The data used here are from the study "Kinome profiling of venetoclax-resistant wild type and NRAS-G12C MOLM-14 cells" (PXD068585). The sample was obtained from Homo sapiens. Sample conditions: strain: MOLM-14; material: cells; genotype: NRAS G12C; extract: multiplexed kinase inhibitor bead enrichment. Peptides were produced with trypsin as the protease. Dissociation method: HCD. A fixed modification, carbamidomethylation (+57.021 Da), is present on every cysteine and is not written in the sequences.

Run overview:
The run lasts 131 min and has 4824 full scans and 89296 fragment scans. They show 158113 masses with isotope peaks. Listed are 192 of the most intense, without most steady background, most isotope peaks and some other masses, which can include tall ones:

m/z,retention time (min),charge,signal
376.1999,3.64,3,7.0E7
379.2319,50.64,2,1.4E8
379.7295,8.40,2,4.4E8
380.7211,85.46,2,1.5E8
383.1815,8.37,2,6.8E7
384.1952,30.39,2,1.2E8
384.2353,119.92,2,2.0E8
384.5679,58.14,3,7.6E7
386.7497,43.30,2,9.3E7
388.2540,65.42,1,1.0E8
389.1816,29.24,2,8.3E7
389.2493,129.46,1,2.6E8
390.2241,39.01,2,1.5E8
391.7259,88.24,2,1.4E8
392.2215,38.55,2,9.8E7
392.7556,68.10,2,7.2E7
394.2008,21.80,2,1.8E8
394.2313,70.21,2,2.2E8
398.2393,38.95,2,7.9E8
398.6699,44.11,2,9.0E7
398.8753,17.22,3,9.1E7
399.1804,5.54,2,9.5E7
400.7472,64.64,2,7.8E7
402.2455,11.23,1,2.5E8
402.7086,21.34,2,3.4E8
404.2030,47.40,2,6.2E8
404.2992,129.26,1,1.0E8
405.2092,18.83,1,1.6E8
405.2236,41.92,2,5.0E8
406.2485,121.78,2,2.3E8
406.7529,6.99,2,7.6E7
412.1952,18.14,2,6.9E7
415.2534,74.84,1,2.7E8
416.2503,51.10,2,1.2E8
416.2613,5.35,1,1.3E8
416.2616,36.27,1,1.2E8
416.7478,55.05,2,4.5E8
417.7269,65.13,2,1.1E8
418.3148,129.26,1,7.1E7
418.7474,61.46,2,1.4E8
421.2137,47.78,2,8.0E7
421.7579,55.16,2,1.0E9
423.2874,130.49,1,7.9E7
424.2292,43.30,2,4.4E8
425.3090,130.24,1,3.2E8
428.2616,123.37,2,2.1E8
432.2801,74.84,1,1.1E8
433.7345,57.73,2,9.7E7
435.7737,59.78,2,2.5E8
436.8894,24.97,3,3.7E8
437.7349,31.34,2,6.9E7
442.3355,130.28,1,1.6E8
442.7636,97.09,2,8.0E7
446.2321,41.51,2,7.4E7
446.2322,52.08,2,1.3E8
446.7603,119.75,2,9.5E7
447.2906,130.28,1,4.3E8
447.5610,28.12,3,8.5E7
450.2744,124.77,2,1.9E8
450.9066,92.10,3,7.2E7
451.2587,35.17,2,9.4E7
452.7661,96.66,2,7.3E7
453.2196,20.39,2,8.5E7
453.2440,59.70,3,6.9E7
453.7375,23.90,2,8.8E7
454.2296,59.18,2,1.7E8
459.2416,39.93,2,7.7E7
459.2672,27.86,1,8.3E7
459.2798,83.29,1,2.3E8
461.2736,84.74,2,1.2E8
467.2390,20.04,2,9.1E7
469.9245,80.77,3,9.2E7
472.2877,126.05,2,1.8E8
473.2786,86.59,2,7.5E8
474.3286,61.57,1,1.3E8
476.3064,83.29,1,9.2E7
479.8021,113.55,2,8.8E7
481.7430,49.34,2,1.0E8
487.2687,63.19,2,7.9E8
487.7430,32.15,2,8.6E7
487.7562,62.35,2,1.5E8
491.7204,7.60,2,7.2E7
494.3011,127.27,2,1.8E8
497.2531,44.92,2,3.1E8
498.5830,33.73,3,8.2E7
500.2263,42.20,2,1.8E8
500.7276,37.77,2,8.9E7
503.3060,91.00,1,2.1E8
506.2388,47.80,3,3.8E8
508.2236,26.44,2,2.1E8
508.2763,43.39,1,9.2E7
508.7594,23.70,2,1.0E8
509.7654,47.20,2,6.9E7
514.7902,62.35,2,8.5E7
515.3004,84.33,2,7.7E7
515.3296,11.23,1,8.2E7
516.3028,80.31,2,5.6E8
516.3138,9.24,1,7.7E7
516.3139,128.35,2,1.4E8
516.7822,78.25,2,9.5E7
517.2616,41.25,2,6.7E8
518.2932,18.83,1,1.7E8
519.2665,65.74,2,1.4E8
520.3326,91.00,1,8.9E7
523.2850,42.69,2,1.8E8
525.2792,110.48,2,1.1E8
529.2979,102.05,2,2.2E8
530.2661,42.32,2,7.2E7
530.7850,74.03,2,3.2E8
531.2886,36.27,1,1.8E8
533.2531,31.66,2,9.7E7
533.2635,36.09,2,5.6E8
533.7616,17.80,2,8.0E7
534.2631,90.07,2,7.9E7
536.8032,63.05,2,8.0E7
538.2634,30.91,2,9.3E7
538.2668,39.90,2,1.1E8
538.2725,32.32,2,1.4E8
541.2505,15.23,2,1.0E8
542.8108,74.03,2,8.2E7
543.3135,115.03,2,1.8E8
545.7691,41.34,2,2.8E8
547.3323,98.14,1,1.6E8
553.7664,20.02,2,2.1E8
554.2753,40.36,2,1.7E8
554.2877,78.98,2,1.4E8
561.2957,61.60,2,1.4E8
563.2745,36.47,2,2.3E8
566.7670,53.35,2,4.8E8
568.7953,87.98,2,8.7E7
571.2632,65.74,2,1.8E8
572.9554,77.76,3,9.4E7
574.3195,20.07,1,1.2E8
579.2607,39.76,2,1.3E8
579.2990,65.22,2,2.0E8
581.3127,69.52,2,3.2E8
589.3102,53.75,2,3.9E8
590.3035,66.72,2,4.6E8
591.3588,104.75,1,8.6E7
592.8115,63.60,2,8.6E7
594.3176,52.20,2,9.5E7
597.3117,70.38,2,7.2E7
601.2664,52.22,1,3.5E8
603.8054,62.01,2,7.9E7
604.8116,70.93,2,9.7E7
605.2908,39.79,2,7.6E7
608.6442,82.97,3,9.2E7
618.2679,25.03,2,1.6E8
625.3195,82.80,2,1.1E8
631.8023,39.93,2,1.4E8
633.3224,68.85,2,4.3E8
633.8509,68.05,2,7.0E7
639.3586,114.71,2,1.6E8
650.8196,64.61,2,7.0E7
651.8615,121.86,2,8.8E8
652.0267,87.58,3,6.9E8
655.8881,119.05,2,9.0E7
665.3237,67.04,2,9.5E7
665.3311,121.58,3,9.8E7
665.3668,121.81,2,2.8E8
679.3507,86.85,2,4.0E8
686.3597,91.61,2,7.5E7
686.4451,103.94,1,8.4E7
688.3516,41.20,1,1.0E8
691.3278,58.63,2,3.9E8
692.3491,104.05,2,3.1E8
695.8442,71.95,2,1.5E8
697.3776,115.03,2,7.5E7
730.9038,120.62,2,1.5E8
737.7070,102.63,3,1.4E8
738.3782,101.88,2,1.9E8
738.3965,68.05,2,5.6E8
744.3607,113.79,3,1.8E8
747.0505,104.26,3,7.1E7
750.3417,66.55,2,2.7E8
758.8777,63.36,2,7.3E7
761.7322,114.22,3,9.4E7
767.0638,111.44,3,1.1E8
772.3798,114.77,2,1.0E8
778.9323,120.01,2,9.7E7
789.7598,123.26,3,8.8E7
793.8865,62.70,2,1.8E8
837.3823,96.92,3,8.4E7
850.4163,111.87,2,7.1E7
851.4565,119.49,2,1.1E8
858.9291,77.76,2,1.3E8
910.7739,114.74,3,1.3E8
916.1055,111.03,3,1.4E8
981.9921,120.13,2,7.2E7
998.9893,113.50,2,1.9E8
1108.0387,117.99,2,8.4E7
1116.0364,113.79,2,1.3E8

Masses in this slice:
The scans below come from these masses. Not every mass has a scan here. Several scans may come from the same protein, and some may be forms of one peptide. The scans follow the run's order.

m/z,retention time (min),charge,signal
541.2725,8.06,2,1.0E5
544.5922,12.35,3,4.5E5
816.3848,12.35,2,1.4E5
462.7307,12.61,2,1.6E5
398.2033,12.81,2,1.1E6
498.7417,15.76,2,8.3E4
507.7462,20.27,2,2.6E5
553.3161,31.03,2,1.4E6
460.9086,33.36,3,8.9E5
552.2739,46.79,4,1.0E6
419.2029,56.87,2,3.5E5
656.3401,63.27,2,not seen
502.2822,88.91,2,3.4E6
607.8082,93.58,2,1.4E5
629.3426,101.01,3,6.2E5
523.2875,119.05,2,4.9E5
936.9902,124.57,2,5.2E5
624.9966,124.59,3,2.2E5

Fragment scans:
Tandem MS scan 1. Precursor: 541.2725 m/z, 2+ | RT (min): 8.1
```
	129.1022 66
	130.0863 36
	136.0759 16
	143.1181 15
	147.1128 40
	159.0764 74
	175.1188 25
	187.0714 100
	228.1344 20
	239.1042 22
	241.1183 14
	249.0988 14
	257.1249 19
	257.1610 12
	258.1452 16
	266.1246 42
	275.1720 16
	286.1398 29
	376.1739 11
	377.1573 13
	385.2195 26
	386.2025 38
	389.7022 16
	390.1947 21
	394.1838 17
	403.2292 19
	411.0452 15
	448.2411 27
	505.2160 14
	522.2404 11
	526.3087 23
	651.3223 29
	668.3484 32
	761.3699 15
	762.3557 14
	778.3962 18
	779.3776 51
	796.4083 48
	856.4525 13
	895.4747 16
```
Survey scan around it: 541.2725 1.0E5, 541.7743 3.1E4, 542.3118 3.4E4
Annotation:
y(1) +K: 147.1128
y(2) +Q: 275.1720
y(3) +Q: 403.2292
y(5) +QH: 668.3484
y(6) +Q: 796.4083
y(7) +V: 895.4747
y(7)++: 448.2411
b(2) +DA: 187.0714
b(3) +V: 286.1398
y(1)-H2O: 129.1022
y(1)-NH3: 130.0863
y(2)-H2O: 257.1610
y(3)-H2O: 385.2195
y(3)-NH3: 386.2025
y(5)-NH3: 651.3223
y(6)-NH3: 779.3776
y(6)-NH3++: 390.1947
a(2): 159.0764
a(3): 258.1452
int. VQ: 228.1344
int. QQ: 257.1249
int. QH: 266.1246
int. QQH: 394.1838
int. QQHQ: 522.2404
Top hit: DAVQQHQQK, secure

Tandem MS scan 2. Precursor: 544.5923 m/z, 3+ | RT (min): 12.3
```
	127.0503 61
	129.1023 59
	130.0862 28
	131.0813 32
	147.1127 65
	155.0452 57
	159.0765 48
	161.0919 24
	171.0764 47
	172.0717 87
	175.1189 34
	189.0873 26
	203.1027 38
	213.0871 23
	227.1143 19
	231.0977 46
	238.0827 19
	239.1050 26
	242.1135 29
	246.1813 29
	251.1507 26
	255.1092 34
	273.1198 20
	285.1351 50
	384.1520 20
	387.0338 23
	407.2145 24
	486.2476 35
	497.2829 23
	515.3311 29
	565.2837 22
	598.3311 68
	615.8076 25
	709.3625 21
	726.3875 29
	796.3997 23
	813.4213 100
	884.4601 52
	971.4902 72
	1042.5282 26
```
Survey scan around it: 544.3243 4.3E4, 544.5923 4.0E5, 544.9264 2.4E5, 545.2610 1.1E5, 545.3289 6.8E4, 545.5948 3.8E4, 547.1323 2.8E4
Annotation:
y(1) +K: 147.1127
y(2) +V: 246.1813
y(4) +NH: 497.2829
y(5) +T: 598.3311
y(6) +Q: 726.3875
y(7) +S: 813.4213
y(7)++: 407.2145
y(8) +A: 884.4601
y(9) +S: 971.4902
y(9)++: 486.2476
y(10) +A: 1042.5282
y(11)++ +S: 565.2837
y(12)++ +T: 615.8076
b(2) +GN: 172.0717
b(3) +T: 273.1198
y(1)-H2O: 129.1023
y(1)-NH3: 130.0862
y(6)-NH3: 709.3625
y(7)-NH3: 796.3997
b(2)-NH3: 155.0452
b(3)-H2O: 255.1092
b(4)-H2O: 384.1520
int. SA-CO: 131.0813
int. SA: 159.0765
int. TS-CO: 161.0919
int. TS-H2O: 171.0764
int. TS: 189.0873
int. TE-CO: 203.1027
int. TE-H2O: 213.0871
int. TE: 231.0977
Top hit: GNTETSASASQTNHVK, secure

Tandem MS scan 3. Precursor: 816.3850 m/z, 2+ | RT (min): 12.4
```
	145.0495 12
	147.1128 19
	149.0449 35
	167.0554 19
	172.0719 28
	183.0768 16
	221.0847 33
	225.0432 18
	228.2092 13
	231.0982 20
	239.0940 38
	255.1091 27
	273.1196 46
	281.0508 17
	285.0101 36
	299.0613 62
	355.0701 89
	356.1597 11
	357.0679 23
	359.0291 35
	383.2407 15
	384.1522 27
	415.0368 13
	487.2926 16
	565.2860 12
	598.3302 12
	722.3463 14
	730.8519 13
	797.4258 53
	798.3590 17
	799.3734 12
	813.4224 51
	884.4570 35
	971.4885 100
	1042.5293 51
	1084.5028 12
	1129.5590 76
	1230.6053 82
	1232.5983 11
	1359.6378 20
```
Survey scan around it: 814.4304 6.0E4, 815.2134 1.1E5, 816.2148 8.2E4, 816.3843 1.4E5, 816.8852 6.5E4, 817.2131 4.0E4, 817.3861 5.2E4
Same neutral mass as scan 2, in a different charge state and at about the same time. The peaks in common include scan 2's b(3), y(1), y(5), y(7), y(8), y(9), y(10) and y(11)++.
Annotation:
y(1) +K: 147.1128
y(3) +HV: 383.2407
y(5) +TN: 598.3302
y(7) +SQ: 813.4224
y(8) +A: 884.4570
y(9) +S: 971.4885
y(10) +A: 1042.5293
y(11) +S: 1129.5590
y(11)++: 565.2860
y(12) +T: 1230.6053
y(13) +E: 1359.6378
y(14)++ +T: 730.8519
b(2) +GN: 172.0719
b(3) +T: 273.1196
y(14)-NH3++: 722.3463
b(3)-H2O: 255.1091
b(4)-H2O: 384.1522
int. TE: 231.0982
Top hit: GNTETSASASQTNHVK, secure

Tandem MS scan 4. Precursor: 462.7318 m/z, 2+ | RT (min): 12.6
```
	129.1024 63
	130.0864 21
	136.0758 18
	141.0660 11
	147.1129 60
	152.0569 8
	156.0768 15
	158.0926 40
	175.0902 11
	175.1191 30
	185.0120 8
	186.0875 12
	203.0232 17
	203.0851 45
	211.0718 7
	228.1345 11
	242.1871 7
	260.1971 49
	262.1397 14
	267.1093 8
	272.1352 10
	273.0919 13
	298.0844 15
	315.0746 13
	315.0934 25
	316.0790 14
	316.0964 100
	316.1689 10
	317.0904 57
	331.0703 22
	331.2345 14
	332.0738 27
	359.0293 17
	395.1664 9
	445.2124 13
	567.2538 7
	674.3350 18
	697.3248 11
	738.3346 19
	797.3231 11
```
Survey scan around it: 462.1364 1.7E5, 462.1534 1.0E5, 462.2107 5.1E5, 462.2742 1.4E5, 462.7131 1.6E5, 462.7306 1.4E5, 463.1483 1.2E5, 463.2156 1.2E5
Annotation: -
Top hit: unidentified

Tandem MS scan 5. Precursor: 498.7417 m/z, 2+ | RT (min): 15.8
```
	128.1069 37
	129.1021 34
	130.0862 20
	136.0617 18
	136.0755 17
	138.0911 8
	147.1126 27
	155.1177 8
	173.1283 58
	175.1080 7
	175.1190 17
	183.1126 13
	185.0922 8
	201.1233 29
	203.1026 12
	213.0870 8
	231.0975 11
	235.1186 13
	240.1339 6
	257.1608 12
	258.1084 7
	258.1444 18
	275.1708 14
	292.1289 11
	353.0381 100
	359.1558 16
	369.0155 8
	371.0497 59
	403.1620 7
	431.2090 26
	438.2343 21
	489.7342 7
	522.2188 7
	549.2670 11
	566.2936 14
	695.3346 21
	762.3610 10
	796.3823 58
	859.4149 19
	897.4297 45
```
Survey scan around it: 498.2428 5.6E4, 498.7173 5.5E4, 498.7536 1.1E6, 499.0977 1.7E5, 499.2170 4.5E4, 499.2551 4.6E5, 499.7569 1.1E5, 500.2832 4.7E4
Annotation:
y(1) +R: 175.1190
y(6): 762.3610
y(7) +P: 859.4149
b(2) +HP: 235.1186
precursor-H2O++: 489.7342
Top hit: HPSEEELR, probable
Likely interfering peptide: VTTEQYQK, 2+, precursor 498.75. Ions: y(1) 147.1126, b(2) 201.1233, y(2) 275.1708, y(3) 438.2343, y(4) 566.2936, y(5) 695.3346, y(6) 796.3823, y(7) 897.4297

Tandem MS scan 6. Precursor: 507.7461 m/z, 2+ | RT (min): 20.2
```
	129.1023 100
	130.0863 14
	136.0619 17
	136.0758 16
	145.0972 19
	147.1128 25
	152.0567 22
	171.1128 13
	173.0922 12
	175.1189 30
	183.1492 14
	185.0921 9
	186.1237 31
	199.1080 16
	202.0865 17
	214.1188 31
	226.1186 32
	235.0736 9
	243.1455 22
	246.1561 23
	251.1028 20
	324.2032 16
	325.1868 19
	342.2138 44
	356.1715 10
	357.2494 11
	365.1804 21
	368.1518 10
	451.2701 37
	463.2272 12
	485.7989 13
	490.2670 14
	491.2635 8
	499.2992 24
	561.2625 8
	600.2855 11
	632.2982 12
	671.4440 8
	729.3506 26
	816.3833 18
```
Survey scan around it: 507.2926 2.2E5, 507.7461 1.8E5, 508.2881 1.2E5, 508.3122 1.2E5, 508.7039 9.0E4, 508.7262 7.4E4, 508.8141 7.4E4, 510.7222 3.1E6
Annotation:
y(1) +R: 175.1189
y(2) +A: 246.1561
y(5) +AED: 561.2625
y(6) +A: 632.2982
y(7) +P: 729.3506
y(7)++: 365.1804
y(8) +S: 816.3833
b(2) +TP: 199.1080
y(7)-H2O++: 356.1715
a(2): 171.1128
Top hit: TPSPAAEDAR, secure

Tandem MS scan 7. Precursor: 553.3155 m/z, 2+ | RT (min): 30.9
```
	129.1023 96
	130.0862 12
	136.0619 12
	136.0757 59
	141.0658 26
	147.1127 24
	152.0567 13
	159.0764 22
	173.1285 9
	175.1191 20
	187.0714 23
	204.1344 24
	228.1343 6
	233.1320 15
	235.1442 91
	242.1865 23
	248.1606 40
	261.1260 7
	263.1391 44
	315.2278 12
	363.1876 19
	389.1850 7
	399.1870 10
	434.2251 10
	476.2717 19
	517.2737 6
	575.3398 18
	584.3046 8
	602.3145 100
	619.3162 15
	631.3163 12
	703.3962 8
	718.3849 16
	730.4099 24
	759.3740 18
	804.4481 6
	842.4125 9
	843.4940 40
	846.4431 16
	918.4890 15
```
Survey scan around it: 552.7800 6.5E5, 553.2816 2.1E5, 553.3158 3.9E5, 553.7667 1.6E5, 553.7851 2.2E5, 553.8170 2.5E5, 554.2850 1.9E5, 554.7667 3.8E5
Annotation:
y(1) +K: 147.1127
y(2) +G: 204.1344
y(4) +TE: 434.2251
y(6) +PA: 602.3145
y(7) +K: 730.4099
y(8) +L: 843.4940
b(2) +YV: 263.1391
y(1)-H2O: 129.1023
y(1)-NH3: 130.0862
y(6)-H2O: 584.3046
a(2): 235.1442
int. EG-CO: 159.0764
int. EG: 187.0714
int. LK: 242.1865
int. PATE: 399.1870
immonium Y: 136.0757
Top hit: YVLKPATEGK, secure

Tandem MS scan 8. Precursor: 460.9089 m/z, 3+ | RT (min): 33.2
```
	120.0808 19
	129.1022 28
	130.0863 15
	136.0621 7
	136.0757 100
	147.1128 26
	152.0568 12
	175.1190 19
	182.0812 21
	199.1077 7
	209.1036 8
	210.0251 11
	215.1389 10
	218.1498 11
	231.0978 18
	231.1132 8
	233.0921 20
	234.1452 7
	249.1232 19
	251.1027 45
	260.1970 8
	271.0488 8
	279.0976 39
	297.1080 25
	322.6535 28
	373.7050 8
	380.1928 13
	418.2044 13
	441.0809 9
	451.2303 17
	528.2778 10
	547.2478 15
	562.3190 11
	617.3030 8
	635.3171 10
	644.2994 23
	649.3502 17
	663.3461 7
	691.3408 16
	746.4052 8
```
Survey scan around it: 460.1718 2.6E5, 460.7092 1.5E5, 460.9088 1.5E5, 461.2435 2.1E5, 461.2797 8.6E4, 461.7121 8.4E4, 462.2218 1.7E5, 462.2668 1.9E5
Annotation:
y(1) +K: 147.1128
y(2) +L: 260.1970
y(6): 562.3190
y(7) +S: 649.3502
y(8) +P: 746.4052
y(8)++: 373.7050
b(3) +IEH: 380.1928
b(4) +A: 451.2303
b(6) +PS: 635.3171
y(1)-H2O: 129.1022
y(1)-NH3: 130.0863
b(6)-H2O: 617.3030
a(2): 215.1389
Top hit: IEHAPSPSSGGTLK, secure

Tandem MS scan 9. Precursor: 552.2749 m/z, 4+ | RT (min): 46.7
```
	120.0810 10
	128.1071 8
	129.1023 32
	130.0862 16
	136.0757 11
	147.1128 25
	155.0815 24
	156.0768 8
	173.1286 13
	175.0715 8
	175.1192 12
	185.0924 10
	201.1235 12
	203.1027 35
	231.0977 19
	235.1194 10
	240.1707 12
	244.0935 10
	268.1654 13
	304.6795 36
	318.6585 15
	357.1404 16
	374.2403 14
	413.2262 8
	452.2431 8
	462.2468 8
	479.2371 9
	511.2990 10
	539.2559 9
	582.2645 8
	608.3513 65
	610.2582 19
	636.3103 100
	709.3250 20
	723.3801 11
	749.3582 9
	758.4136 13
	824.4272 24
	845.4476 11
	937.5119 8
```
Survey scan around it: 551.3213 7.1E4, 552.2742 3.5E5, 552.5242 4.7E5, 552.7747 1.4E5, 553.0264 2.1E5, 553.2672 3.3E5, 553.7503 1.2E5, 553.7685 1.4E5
Annotation:
y(1) +K: 147.1128
y(4) +AGV: 374.2403
y(5) +H: 511.2990
y(6) +P: 608.3513
y(6)++: 304.6795
y(7) +D: 723.3801
y(8) +T: 824.4272
y(9) +L: 937.5119
b(2) +TE: 231.0977
b(5) +NQH: 610.2582
b(6) +V: 709.3250
y(1)-H2O: 129.1023
y(1)-NH3: 130.0862
b(10)-H2O++: 539.2559
a(2): 203.1027
a(5): 582.2645
int. SL-CO: 173.1286
int. SS: 175.0715
int. SL: 201.1235
int. PH: 235.1194
int. EN: 244.0935
int. QHVP: 462.2468
int. NQHV: 479.2371
Top hit: TENQHVPTTSSSLTDPHAGVK, secure

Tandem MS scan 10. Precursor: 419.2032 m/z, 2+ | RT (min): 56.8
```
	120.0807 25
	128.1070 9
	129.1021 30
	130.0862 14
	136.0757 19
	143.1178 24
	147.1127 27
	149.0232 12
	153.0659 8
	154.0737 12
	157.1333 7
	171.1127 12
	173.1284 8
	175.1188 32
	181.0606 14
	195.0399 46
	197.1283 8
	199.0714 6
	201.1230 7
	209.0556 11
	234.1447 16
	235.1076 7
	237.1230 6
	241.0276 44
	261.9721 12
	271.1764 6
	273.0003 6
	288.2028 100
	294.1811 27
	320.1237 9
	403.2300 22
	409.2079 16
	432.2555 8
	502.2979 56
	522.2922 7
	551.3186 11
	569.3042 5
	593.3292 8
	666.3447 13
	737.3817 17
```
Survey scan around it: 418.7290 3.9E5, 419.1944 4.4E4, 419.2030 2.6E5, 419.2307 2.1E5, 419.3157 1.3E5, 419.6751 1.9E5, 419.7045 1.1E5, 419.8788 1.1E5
Annotation:
y(1) +K: 147.1127
y(2) +F: 294.1811
y(3) +D: 409.2079
y(4) +L: 522.2922
y(5) +A: 593.3292
y(1)-H2O: 129.1021
y(1)-NH3: 130.0862
immonium F: 120.0807
Top hit: EDALDFK, secure

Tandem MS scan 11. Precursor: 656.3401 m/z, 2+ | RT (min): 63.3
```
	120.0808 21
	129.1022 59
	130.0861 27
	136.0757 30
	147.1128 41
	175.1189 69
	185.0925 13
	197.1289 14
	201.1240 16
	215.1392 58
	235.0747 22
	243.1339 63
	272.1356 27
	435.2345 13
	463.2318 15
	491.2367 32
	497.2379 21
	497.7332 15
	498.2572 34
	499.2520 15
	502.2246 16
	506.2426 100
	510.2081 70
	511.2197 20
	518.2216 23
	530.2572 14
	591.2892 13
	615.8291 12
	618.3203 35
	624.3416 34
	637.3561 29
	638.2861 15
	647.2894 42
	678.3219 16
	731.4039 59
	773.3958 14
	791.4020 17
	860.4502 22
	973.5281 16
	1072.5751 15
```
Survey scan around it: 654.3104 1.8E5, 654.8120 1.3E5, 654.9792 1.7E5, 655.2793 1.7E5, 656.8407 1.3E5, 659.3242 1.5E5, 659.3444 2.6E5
Annotation:
y(1) +K: 147.1128
b(4): 463.2318
b(5) +Q: 591.2892
b(6) +S: 678.3219
b(7) +I: 791.4020
y(1)-H2O: 129.1022
y(1)-NH3: 130.0861
b(7)-H2O: 773.3958
a(2): 197.1289
a(4): 435.2345
precursor-CH4SO++: 624.3416
Top hit: (pyro)-QLTHQSIINM(ox)K, probable

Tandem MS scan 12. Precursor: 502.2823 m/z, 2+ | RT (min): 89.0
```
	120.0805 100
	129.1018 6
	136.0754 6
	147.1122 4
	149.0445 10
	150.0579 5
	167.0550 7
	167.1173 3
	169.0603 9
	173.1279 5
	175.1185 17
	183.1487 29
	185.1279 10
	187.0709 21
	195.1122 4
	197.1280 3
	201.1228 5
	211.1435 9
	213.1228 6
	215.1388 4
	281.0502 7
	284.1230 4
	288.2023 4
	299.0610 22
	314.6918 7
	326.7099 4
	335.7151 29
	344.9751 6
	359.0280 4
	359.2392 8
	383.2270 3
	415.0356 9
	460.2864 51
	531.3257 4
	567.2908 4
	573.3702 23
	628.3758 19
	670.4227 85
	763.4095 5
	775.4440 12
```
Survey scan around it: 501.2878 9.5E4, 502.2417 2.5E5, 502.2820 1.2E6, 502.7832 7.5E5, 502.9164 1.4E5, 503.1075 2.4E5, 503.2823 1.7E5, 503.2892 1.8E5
Annotation:
y(1) +R: 175.1185
y(2) +L: 288.2023
y(3) +A: 359.2392
y(4) +T: 460.2864
y(5) +I: 573.3702
y(6) +P: 670.4227
y(6)++: 335.7151
b(2) +EG: 187.0709
y(6)-H2O++: 326.7099
b(2)-H2O: 169.0603
int. PI-CO: 183.1487
int. AL: 185.1279
int. IT-H2O: 197.1280
int. PI: 211.1435
int. IT: 215.1388
int. PITA: 383.2270
immonium F: 120.0805
Top hit: EGFPITALR, uncertain; else EGFPITAIR, uncertain
The I/L forms fit the peaks equally well.

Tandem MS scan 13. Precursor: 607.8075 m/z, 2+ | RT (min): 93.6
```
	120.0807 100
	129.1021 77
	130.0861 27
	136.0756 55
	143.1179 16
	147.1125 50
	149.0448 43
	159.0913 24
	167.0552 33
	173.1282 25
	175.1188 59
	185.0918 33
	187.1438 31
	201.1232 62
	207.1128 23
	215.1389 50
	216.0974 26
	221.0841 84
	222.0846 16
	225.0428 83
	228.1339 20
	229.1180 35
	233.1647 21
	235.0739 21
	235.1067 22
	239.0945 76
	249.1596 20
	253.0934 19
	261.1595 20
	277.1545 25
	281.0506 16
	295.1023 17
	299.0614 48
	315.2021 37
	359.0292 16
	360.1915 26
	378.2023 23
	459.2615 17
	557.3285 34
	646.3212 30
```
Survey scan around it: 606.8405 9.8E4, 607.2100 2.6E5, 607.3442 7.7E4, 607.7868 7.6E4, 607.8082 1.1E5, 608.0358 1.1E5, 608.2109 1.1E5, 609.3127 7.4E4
Annotation:
y(1) +K: 147.1125
y(5): 557.3285
b(2) +(ac)-AA: 185.0918
y(1)-H2O: 129.1021
y(1)-NH3: 130.0861
y(2)-NH3: 201.1232
Top hit: (ac)-AAVQMDPELAK, probable

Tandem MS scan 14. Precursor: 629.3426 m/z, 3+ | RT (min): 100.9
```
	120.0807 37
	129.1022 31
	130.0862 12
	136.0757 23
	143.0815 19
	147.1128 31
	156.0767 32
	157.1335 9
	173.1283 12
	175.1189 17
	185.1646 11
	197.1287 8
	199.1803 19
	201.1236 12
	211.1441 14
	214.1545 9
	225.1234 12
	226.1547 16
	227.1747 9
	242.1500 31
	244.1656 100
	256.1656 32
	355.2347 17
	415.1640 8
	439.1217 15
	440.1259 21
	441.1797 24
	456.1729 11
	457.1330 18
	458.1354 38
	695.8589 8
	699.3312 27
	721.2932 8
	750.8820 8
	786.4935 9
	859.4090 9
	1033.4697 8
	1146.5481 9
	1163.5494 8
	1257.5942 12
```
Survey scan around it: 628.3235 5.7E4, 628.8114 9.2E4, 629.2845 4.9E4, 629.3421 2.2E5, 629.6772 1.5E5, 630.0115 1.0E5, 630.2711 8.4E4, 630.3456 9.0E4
Annotation:
y(1) +K: 147.1128
y(2) +P: 244.1656
y(6): 699.3312
y(10): 1163.5494
b(2) +AA: 143.0815
b(3) +L: 256.1656
y(1)-H2O: 129.1022
y(1)-NH3: 130.0862
y(2)-H2O: 226.1547
y(13)-NH3++: 750.8820
int. LLQ: 355.2347
int. PQDD: 456.1729
Top hit: AALLQLLAQHQPQDDPK, probable

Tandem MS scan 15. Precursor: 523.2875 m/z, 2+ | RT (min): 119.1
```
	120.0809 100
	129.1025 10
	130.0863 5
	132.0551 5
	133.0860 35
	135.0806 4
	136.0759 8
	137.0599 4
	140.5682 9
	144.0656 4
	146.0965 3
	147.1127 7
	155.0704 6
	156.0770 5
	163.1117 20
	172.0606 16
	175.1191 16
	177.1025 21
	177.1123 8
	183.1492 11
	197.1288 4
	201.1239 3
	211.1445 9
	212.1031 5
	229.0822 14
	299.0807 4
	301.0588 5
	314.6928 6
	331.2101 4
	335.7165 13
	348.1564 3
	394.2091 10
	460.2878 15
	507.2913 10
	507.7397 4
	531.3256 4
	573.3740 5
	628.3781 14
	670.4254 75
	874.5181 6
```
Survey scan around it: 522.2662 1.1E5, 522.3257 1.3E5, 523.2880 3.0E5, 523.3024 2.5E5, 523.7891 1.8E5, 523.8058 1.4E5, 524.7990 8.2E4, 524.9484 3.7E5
Annotation:
y(1) +R: 175.1191
y(4) +TAL: 460.2878
y(5) +I: 573.3740
y(6) +P: 670.4254
y(6)++: 335.7165
y(8) +GF: 874.5181
b(1) +(ac)-E: 172.0606
b(2) +G: 229.0822
a(1): 144.0656
a(3): 348.1564
int. PI-CO: 183.1492
int. PI: 211.1445
immonium F: 120.0809
Top hit: (ac)-EGFPITALR, probable; else (ac)-EGFPITAIR, outside chance
The I/L forms fit the peaks equally well.

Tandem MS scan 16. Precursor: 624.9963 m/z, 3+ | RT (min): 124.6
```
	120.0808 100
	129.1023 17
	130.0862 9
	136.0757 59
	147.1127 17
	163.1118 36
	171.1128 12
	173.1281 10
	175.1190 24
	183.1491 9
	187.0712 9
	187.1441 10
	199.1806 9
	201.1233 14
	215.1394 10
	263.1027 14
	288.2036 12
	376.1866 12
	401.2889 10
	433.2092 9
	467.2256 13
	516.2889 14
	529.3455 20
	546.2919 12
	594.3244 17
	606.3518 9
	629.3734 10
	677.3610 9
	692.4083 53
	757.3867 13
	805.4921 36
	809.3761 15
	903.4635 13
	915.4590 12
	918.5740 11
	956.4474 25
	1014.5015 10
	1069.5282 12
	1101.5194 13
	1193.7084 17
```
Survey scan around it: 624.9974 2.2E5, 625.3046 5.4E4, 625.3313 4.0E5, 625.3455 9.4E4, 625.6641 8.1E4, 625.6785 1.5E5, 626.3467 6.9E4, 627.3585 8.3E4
Annotation:
y(1) +K: 147.1127
y(5): 594.3244
y(6) +Y: 757.3867
y(8) +GT: 915.4590
y(10) +GE: 1101.5194
b(2) +FD: 263.1027
b(3) +I: 376.1866
b(5) +IG: 546.2919
y(1)-H2O: 129.1023
y(1)-NH3: 130.0862
immonium F: 120.0808
immonium Y: 136.0757
Top hit: FDIIGIIGEGTYGQVYK, secure
Likely interfering peptide: LTDDHVQFLIYQILR, 3+, precursor 625.35. Ions: y(1) 175.1190, b(2) 215.1394, y(2) 288.2036, y(3) 401.2889, y(4) 529.3455, y(5) 692.4083, y(6) 805.4921, b(7) 809.3761, y(7) 918.5740, b(8) 956.4474, b(9) 1069.5282, y(9) 1193.7084

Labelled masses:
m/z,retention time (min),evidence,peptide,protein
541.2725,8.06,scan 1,DAVQQHQQK,ATAD3A
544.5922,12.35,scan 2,GNTETSASASQTNHVK,CDK13
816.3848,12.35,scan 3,GNTETSASASQTNHVK,CDK13
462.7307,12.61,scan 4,unknown,-
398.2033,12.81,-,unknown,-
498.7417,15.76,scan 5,HPSEEELR,TMEM161A
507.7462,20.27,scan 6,TPSPAAEDAR,SYMPK
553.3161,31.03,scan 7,YVLKPATEGK,ATAD3A (or a close relative)
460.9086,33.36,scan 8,IEHAPSPSSGGTLK,CDK13
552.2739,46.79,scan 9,TENQHVPTTSSSLTDPHAGVK,CDK13
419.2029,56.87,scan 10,EDALDFK,CDK13
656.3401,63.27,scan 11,(pyro)-QLTHQSIINM(ox)K,CDK13
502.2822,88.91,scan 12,EGFPITALR (I or L uncertain),CDK13 (or a close relative)
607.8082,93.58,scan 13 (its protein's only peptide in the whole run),(ac)-AAVQMDPELAK,AAR2 (rests on one peptide)
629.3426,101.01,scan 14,AALLQLLAQHQPQDDPK,CDK13
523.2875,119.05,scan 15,(ac)-EGFPITALR,CDK13 (or a close relative)
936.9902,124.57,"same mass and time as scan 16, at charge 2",FDIIGIIGEGTYGQVYK,CDK13 (or a close relative)
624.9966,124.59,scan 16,FDIIGIIGEGTYGQVYK,CDK13 (or a close relative)

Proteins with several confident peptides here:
- Scans 1 and 7: 2 peptides of ATPase family AAA domain-containing protein 3A (ATAD3A, Q9NVI7). These scans cover residues 492-501 and 560-568 of its 586 residues. 1 of the peptides could also come from a close relative.
- Scans 2, 3, 8, 9, 10, 11, 12, 14, 15 and 16: 8 peptides of Cyclin-dependent kinase 13 (CDK13, Q14004). These scans cover residues 498-513, 520-533, 705-721, 743-751, 758-768, 775-781 and 1279-1316 of its 1512 residues. 2 of the peptides could also come from a close relative.